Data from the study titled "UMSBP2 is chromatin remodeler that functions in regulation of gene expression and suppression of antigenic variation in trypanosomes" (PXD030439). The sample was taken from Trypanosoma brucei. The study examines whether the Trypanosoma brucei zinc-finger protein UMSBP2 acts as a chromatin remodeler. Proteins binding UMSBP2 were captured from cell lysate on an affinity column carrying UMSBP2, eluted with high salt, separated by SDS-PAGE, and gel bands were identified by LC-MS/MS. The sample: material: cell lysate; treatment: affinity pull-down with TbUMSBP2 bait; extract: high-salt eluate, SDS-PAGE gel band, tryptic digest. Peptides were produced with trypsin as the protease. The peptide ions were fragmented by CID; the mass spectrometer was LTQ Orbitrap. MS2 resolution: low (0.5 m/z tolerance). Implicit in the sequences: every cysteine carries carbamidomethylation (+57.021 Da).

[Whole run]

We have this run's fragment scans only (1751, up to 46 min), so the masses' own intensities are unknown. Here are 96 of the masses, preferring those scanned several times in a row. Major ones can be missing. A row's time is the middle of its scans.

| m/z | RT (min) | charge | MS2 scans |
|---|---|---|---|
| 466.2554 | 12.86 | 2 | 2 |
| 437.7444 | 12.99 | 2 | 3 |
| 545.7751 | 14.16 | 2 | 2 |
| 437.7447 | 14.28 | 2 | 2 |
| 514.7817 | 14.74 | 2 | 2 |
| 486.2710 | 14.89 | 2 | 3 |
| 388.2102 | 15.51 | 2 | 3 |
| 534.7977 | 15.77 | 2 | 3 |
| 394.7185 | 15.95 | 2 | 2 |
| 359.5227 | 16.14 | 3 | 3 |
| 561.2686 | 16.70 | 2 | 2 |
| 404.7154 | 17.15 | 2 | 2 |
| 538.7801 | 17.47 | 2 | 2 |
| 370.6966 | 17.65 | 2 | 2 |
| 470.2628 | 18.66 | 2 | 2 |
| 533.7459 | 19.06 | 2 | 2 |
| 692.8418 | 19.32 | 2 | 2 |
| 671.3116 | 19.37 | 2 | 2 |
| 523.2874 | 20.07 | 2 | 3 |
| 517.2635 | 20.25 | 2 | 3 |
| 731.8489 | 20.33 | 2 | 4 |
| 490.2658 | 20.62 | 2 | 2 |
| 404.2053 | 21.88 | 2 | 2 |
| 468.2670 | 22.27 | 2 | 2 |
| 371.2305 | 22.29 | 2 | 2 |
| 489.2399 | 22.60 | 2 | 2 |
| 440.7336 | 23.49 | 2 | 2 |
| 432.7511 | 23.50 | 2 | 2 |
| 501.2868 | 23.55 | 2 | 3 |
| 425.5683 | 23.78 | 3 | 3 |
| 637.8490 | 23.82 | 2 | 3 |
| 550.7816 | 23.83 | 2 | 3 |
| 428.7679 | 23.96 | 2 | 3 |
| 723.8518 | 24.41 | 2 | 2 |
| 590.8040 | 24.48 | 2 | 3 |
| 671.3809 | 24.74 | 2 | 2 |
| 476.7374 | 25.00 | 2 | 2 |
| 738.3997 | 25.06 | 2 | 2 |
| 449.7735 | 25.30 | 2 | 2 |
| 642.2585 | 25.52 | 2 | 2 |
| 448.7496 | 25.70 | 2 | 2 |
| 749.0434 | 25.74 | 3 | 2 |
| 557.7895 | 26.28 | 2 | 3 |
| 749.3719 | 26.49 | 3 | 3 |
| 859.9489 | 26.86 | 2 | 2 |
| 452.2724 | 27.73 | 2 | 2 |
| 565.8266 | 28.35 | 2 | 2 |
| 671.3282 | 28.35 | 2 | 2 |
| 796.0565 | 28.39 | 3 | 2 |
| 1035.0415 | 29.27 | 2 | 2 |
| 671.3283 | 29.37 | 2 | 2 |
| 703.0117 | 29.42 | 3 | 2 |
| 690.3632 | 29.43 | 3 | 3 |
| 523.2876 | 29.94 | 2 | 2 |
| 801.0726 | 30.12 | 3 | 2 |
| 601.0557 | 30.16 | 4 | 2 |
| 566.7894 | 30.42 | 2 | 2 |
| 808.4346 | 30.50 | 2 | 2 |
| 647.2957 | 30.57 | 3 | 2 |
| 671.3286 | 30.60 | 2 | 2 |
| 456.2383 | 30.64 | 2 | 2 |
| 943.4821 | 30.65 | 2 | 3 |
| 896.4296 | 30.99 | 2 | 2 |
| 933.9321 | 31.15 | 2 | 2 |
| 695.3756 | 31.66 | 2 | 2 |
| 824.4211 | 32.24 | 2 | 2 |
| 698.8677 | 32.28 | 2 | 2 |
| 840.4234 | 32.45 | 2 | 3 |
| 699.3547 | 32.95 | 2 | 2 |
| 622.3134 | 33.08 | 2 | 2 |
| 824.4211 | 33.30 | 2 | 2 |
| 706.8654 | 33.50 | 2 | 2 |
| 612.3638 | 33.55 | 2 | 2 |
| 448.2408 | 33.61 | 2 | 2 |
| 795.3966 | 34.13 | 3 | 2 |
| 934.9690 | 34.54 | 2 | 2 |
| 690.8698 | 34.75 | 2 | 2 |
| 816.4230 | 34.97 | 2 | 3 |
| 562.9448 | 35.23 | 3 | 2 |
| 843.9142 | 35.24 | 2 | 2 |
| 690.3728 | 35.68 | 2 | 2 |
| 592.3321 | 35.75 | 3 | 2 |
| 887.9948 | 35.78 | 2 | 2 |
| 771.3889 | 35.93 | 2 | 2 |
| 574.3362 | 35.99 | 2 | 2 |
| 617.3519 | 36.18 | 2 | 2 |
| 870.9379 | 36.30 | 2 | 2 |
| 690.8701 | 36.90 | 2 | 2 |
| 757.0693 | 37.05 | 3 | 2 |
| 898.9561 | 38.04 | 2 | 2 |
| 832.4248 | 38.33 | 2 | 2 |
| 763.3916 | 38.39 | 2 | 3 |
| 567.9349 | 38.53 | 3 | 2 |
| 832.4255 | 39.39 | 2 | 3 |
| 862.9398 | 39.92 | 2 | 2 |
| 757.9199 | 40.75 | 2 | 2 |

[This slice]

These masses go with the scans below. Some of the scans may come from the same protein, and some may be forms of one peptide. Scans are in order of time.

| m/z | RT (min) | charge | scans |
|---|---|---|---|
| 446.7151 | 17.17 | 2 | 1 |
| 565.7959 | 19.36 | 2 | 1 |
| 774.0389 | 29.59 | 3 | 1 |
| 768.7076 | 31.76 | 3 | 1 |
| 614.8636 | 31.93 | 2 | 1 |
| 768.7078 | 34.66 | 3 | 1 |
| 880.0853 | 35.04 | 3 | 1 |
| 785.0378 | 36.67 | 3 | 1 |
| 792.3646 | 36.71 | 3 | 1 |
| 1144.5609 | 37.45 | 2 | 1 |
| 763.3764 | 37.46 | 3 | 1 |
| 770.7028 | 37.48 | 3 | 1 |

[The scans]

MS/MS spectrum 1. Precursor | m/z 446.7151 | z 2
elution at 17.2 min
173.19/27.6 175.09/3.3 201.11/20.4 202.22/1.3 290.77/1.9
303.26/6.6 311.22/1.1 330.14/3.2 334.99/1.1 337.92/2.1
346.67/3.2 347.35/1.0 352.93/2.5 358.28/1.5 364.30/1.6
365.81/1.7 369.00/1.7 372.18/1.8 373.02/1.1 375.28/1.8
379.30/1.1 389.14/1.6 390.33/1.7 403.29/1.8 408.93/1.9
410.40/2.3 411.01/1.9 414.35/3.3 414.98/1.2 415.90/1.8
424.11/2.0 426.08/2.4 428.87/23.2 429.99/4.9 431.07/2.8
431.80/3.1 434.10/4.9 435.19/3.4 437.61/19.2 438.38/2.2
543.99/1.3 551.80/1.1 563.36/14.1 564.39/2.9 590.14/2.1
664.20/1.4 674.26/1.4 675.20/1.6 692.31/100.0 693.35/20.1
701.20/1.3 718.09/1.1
Matches:
#1 SIEEMQR: firm, 99%
Source protein: Inosine-5'-monophosphate dehydrogenase (Tb05.1P6.110, Q57ZS7)
Interpreted peaks: a2 = 173.19; y1 = 175.09; b2 = 201.11; y2 = 303.26; b3 = 330.14; y5++ = 346.67; y3 = 434.10; prec-H2O++ = 437.61; y4 = 563.36; y4 isotope = 564.39; b5 = 590.14; y5 = 692.31; y5 isotope = 693.35

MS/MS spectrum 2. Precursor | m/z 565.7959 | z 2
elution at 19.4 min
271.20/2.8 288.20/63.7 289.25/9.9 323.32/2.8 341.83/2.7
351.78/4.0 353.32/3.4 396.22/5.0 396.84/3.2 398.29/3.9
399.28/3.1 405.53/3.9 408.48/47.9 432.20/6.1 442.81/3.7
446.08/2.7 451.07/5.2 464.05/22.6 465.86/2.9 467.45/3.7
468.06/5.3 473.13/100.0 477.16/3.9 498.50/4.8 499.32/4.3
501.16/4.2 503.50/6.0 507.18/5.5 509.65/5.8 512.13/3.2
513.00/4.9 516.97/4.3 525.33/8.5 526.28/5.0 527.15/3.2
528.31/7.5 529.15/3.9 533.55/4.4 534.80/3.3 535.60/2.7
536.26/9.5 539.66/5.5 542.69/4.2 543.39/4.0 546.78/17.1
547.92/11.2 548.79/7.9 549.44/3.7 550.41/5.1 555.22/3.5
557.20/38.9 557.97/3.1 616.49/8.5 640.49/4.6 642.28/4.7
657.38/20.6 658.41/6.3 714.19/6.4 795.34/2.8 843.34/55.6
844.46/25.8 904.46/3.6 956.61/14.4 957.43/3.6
Matches:
#1 ADEIREEIR: firm, 99%
Source protein: Alanine aminotransferase, putative (TB927.1.3950, Q4GYI2)
Interpreted peaks: y2-NH3 = 271.20; y2 or a3 = 288.20; y6++ = 408.48; y7-H2O++ = 464.05; y7++ = 473.13; y4-H2O = 528.31; prec-H2O++ = 557.20; b6 = 714.19; b7 = 843.34; b7 isotope = 844.46; b8 = 956.61; b8 isotope = 957.43

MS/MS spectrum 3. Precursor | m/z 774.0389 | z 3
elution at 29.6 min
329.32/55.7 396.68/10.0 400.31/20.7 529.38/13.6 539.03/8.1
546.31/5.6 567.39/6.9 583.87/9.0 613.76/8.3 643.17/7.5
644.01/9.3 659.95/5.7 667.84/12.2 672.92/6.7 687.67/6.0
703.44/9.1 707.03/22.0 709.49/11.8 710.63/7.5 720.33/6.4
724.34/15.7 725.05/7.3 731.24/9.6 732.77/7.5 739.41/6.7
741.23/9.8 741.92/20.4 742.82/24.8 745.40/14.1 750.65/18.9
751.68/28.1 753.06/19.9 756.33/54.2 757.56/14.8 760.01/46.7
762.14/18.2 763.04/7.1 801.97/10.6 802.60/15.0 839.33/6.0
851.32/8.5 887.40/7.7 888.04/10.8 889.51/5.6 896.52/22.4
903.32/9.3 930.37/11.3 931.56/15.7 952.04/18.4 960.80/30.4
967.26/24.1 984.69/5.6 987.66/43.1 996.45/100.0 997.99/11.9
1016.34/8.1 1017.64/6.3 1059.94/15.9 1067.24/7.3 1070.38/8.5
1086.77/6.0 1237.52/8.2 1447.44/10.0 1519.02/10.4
Matches:
#1 AIGAGADTVM[+15.9949]LGNM[+15.9949]LAGTDEAPGR: good, 90%
Source protein: Inosine-5'-monophosphate dehydrogenase (Tb05.1P6.110, Q57ZS7)
Interpreted peaks: y3 = 329.32; y4 = 400.31; y5 = 529.38; y11++ = 567.39; y13-H2O++ = 644.01; b14++ = 667.84; y14++ = 709.49; b15++ = 724.34; b9-NH3 = 739.41; y7 = 745.40; b9 = 756.33; b16++ = 760.01; y8 = 802.60; b19-H2O++ = 887.40; b19++ = 896.52; y18-H2O++ = 931.56; b20-H2O++ = 952.04; b20++ = 960.80; y19-H2O++ = 967.26; b21-H2O++ = 987.66; b21++ = 996.45

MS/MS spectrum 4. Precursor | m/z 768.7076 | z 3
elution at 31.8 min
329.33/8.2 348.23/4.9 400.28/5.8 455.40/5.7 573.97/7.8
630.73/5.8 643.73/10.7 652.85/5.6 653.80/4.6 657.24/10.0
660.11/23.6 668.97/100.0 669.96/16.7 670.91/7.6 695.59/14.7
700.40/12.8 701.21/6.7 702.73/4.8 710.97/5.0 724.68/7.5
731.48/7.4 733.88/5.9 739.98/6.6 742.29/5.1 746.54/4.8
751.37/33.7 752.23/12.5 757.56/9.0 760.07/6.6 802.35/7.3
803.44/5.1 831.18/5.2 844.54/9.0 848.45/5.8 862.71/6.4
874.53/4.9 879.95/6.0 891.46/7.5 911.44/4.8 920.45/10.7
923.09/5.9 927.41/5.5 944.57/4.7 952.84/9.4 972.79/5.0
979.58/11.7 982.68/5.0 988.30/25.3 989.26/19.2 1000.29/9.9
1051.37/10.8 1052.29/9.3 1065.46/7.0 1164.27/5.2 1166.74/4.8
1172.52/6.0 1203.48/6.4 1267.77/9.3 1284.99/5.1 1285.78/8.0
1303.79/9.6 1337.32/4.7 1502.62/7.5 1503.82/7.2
Compared with scan 3, this peptide measures about 15.99 Da lighter. Shared peaks include that scan's y4 and y8. Shifted by that mass, divided by the ion's charge: scan 3's b14++ to 660.11, b20++ to 952.84, b21++ to 988.30.
Matches:
#1 AIGAGADTVMLGNM[+15.9949]LAGTDEAPGR: fair, 80%
#2 AIGAGADTVM[+15.9949]LGNMLAGTDEAPGR: speculative, 10%
The doubt is over which residue is modified.
Source protein: Inosine-5'-monophosphate dehydrogenase (Tb05.1P6.110, Q57ZS7)
Interpreted peaks, taking the likeliest candidate: y3 or b8++ = 329.33; y4 = 400.28; y13-H2O++ = 643.73; y13++ = 652.85; b8 = 657.24; b14++ = 660.11; y14-H2O++ = 700.40; b16++ = 751.37; y8 = 802.35; b20++ = 952.84; b21-H2O++ = 979.58; b21++ = 988.30; b11 = 1000.29; y22-H2O++ = 1051.37; b23++ = 1065.46; b16 = 1502.62

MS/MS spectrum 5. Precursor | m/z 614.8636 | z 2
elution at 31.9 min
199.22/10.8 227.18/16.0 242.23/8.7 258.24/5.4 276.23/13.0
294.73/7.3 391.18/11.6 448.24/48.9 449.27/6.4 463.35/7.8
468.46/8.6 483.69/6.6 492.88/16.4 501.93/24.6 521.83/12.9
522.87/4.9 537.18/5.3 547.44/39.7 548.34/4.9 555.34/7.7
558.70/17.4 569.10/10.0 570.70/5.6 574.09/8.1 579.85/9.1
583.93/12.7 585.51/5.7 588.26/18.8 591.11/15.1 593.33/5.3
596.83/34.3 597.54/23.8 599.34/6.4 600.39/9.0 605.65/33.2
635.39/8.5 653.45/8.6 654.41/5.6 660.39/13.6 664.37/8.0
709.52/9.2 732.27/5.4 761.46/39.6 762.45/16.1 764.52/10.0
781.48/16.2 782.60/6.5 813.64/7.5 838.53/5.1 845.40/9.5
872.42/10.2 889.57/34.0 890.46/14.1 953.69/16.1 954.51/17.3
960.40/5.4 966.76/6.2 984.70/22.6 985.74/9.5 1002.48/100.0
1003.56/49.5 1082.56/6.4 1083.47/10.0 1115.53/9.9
Matches:
#1 IILQTLVGDEK: firm, 99%
Source protein: Alanine aminotransferase, putative (TB927.1.3950, Q4GYI2)
Interpreted peaks: a2 = 199.22; b2 = 227.18; y2-H2O = 258.24; y2 = 276.23; y3 = 391.18; y4 = 448.24; y4 isotope = 449.27; b4 = 468.46; y9++ = 501.93; y5 = 547.44; y5 isotope = 548.34; y10++ = 558.70; prec-H2O++ = 605.65; y6 = 660.39; b6-H2O = 664.37; y7 = 761.46; y7 isotope = 762.45; b7-NH3 = 764.52; b7 = 781.48; b7 isotope = 782.60; b8 = 838.53; y8-NH3 = 872.42; y8 = 889.57; y8 isotope = 890.46; b9 = 953.69; y9 = 1002.48; y9 isotope = 1003.56; b10 = 1082.56; y10 = 1115.53

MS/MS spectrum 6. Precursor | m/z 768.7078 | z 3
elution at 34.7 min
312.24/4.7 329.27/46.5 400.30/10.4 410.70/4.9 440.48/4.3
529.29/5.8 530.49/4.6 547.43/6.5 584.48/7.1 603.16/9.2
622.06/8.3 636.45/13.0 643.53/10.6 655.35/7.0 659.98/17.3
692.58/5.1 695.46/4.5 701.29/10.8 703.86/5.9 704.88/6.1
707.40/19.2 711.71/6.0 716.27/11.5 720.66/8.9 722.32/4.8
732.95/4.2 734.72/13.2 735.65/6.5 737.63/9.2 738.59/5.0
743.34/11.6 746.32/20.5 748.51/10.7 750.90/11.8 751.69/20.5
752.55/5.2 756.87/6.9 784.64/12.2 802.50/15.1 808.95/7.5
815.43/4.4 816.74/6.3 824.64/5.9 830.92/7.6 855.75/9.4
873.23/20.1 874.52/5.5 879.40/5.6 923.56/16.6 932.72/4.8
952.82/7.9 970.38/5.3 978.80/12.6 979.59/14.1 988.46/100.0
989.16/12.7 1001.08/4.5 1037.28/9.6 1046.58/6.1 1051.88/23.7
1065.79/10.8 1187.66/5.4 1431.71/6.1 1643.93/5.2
Compared with scan 3, the neutral mass is about 15.99 Da lighter. Recurring here: that scan's y3, y4, y5 and y8. Shifted by that mass, divided by the ion's charge: scan 3's b14++ to 659.98, b15++ to 716.27, b16++ to 751.69, b21++ to 988.46, y14++ to 701.29.
Matches:
#1 AIGAGADTVM[+15.9949]LGNMLAGTDEAPGR: good, 85%
Source protein: Inosine-5'-monophosphate dehydrogenase (Tb05.1P6.110, Q57ZS7)
Interpreted peaks: y3-NH3 = 312.24; y3 = 329.27; y4 = 400.30; y5 = 529.29; b14++ = 659.98; y14-H2O++ = 692.58; y14++ = 701.29; b15-H2O++ = 707.40; b15++ = 716.27; b16++ = 751.69; y8 = 802.50; y16-H2O++ = 815.43; y16++ = 824.64; b18++ = 830.92; y9 = 873.23; y18-H2O++ = 923.56; y18++ = 932.72; b21-H2O++ = 979.59; b21++ = 988.46; b22++ = 1037.28; b23++ = 1065.79; b13 = 1187.66; b15 = 1431.71; b18-NH3 = 1643.93

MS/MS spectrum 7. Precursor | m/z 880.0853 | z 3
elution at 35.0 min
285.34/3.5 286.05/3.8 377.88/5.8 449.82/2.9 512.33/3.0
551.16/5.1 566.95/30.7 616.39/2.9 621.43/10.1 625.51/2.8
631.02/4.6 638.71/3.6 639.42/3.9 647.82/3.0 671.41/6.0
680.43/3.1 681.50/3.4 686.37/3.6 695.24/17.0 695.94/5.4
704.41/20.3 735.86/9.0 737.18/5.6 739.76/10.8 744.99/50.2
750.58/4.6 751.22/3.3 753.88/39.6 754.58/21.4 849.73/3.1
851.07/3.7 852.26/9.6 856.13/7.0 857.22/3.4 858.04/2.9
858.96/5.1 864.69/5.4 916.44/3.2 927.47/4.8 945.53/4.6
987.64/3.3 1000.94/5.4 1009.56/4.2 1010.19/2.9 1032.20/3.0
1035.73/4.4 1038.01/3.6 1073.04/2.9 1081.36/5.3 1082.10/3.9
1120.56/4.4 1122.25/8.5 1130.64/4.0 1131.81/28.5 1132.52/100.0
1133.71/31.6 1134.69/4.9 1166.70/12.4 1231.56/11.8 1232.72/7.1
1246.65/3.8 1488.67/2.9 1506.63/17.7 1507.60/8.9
Matches:
#1 ERTQDEDVFSSLVPEGVEGSVACK: firm, 99%
Source protein: Inosine-5'-monophosphate dehydrogenase (Tb05.1P6.110, Q57ZS7)
Interpreted peaks: b2 = 286.05; y11++ = 566.95; y12++ = 616.39; y6 = 621.43; b11++ = 647.82; b12-H2O++ = 695.24; b12++ = 704.41; b13-H2O++ = 744.99; b13++ = 753.88; b18++ = 1009.56; b19++ = 1038.01; b20++ = 1081.36; b9 = 1120.56; b21-H2O++ = 1122.25; y11 = 1132.52; y11 isotope = 1133.71; b22++ = 1166.70; y12 = 1231.56; y12 isotope = 1232.72; b13-H2O = 1488.67; b13 = 1506.63; b13 isotope = 1507.60

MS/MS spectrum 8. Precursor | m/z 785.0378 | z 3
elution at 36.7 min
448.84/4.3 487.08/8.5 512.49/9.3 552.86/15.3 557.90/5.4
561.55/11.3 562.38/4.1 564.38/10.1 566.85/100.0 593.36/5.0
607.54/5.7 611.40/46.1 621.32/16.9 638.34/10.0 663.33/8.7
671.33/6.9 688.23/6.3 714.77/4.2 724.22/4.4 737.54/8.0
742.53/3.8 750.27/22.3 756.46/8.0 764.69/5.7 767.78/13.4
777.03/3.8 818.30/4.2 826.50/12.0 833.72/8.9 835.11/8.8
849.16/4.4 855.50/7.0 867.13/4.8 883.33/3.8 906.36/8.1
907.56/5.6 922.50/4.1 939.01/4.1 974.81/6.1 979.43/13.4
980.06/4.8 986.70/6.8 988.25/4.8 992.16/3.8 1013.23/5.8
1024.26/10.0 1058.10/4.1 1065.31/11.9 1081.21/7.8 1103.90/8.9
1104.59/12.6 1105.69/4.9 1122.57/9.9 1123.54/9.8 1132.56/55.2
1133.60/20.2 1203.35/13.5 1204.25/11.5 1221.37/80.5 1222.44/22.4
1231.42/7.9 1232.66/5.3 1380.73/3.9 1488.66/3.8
Relative to scan 7, this peptide measures about 285.14 Da lighter. Recurring here: scan 7's y6, y11, y11++ and y12. Moved by the same mass, divided by the ion's charge: that scan's b13 to 1221.37 (b11 here), b13++ to 611.40 (b11++ here), b18++ to 867.13 (b16++ here), b20++ to 939.01 (b18++ here), b22++ to 1024.26 (b20++ here).
Matches:
#1 TQDEDVFSSLVPEGVEGSVACK: firm, 99%
Source protein: Inosine-5'-monophosphate dehydrogenase (Tb05.1P6.110, Q57ZS7)
Interpreted peaks: y5 = 564.38; y11++ = 566.85; b11++ = 611.40; y6 = 621.32; b6-NH3 = 671.33; b6 = 688.23; y7 = 750.27; b7-NH3 = 818.30; y16++ = 833.72; b16++ = 867.13; y9 = 906.36; b8 = 922.50; b18++ = 939.01; b19-H2O++ = 979.43; b20++ = 1024.26; b21++ = 1103.90; b10 = 1122.57; y11 = 1132.56; y11 isotope = 1133.60; b11 = 1221.37; b11 isotope = 1222.44; y12 = 1231.42

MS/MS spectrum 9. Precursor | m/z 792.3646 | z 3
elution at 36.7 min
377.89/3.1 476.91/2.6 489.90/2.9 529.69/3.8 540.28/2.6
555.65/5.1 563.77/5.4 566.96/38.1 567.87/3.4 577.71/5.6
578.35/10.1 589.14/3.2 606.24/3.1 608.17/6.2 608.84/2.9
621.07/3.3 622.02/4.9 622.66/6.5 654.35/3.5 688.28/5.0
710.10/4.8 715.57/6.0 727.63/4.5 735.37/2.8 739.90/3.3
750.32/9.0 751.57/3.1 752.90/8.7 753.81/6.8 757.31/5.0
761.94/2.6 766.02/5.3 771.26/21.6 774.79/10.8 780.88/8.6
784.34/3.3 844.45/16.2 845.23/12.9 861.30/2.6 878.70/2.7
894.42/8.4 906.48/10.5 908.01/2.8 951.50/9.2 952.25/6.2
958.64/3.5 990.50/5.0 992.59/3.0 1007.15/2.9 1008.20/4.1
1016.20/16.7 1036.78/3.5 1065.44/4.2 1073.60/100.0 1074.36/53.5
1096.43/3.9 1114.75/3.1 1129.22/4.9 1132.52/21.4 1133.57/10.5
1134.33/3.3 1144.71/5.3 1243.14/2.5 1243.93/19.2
Matches: not identified

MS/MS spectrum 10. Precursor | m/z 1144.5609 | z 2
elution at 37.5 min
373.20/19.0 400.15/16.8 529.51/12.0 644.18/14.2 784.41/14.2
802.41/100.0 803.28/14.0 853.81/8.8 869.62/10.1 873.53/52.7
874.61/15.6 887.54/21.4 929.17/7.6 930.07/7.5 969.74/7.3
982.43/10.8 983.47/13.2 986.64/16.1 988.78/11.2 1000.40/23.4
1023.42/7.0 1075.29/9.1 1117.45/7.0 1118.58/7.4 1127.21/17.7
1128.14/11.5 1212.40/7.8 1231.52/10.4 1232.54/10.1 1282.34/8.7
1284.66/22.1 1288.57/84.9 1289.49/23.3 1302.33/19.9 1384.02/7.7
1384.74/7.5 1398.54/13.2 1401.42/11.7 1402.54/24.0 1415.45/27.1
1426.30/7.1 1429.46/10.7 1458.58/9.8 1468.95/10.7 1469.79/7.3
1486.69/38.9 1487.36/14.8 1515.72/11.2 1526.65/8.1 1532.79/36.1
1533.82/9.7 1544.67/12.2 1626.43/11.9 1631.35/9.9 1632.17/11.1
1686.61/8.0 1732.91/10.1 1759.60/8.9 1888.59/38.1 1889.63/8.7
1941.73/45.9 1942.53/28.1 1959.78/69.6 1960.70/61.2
Compared with scan 6, this peptide measures about 15.99 Da lighter. Recurring here: scan 6's y4, y8 and y9. Shifted by that mass: scan 6's b15 to 1415.45.
Matches:
#1 AIGAGADTVMLGNMLAGTDEAPGR: firm, 99%
Source protein: Inosine-5'-monophosphate dehydrogenase (Tb05.1P6.110, Q57ZS7)
Interpreted peaks: y4 = 400.15; y6 = 644.18; y8-H2O = 784.41; y8 = 802.41; y8 isotope = 803.28; y9 = 873.53; y9 isotope = 874.61; b10 = 887.54; b11-H2O = 982.43; y10 = 986.64; y20++ = 988.78; b11 = 1000.40; y11 = 1117.45; y12 = 1231.52; y12 isotope = 1232.54; b14-H2O = 1284.66; y13 = 1288.57; y13 isotope = 1289.49; b14 = 1302.33; y14-NH3 = 1384.74; b15-NH3 = 1398.54; y14 = 1401.42; b15 = 1415.45; b16 = 1486.69; y15-NH3 or a17 = 1515.72; b17-NH3 = 1526.65; y15 = 1532.79; y15 isotope = 1533.82; y17 = 1732.91; b19 = 1759.60; b20 = 1888.59; b20 isotope = 1889.63; b21-H2O = 1941.73; b21-H2O isotope = 1942.53; b21 = 1959.78; b21 isotope = 1960.70

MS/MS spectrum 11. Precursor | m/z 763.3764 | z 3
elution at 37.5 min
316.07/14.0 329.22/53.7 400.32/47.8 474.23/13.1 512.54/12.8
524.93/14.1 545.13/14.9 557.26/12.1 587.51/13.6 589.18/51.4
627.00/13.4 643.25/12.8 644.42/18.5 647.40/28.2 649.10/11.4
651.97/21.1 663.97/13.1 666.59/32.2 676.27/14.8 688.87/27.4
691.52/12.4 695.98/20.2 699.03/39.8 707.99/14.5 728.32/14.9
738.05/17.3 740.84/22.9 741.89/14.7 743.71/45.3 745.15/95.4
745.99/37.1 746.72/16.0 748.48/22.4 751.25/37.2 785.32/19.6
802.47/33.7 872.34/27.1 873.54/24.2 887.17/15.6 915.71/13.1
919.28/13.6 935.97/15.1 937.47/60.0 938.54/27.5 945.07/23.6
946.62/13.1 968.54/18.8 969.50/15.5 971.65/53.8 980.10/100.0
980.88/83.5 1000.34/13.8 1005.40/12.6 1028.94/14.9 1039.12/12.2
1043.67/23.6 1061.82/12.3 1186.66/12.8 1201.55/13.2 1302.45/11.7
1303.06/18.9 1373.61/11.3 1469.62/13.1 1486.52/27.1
The same neutral mass as scan 10, at another charge and at about the same time. Recurring here: scan 10's y4, y6 and y8.
Matches:
#1 AIGAGADTVMLGNMLAGTDEAPGR: good, 90%
Source protein: Inosine-5'-monophosphate dehydrogenase (Tb05.1P6.110, Q57ZS7)
Interpreted peaks: y3 = 329.22; y4 = 400.32; y6 = 644.42; b14++ = 651.97; y7-NH3 or a9 = 728.32; b16++ = 743.71; y7 = 745.15; y7 isotope = 745.99; y8-NH3 = 785.32; y8 = 802.47; b20-H2O++ = 935.97; b20++ = 945.07; y10-H2O = 968.54; b21-H2O++ = 971.65; b22++ = 1028.94; y22-H2O++ = 1043.67

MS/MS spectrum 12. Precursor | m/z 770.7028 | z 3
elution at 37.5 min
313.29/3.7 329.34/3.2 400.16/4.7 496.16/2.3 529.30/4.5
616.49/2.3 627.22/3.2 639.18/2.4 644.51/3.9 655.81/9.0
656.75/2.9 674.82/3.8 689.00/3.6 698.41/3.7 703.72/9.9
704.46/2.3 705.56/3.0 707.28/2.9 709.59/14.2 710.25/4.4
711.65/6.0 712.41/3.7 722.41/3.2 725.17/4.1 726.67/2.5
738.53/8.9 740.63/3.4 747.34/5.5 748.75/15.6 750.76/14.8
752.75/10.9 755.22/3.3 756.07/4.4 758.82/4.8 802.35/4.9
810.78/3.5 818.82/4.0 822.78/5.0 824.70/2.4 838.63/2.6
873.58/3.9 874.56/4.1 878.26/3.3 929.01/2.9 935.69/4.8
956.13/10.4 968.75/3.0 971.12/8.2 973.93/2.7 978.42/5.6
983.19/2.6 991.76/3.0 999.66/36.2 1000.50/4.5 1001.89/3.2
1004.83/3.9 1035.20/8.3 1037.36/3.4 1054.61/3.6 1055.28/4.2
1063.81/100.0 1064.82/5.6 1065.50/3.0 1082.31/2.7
Matches: no reliable match

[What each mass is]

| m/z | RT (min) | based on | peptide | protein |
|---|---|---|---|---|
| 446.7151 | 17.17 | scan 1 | SIEEMQR | Tb05.1P6.110 |
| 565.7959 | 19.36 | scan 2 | ADEIREEIR | Alanine aminotransferase, putative (Q4GYI2) |
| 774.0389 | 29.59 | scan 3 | AIGAGADTVM[+15.9949]LGNM[+15.9949]LAGTDEAPGR | Tb05.1P6.110 |
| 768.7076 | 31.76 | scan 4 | AIGAGADTVMLGNM[+15.9949]LAGTDEAPGR (site uncertain) | Tb05.1P6.110 |
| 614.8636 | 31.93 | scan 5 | IILQTLVGDEK | Alanine aminotransferase, putative (Q4GYI2) |
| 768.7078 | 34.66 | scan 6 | AIGAGADTVM[+15.9949]LGNMLAGTDEAPGR | Tb05.1P6.110 |
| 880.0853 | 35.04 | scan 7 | ERTQDEDVFSSLVPEGVEGSVACK | Tb05.1P6.110 |
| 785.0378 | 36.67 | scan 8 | TQDEDVFSSLVPEGVEGSVACK | Tb05.1P6.110 |
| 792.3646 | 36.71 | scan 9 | not assigned | - |
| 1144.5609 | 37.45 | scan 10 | AIGAGADTVMLGNMLAGTDEAPGR | Tb05.1P6.110 |
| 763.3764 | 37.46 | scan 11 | AIGAGADTVMLGNMLAGTDEAPGR | Tb05.1P6.110 |
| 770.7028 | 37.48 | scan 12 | not assigned | - |

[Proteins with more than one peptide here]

- Scans 1, 3, 4, 6, 7, 8, 10 and 11: 4 peptides of Inosine-5'-monophosphate dehydrogenase (Tb05.1P6.110, Q57ZS7). These scans cover residues 363-386, 414-437 and 462-468 of its 491 residues.
- Scans 2 and 5: 2 peptides of Alanine aminotransferase, putative (TB927.1.3950, Q4GYI2). These scans cover residues 105-113 and 234-244 of its 569 residues.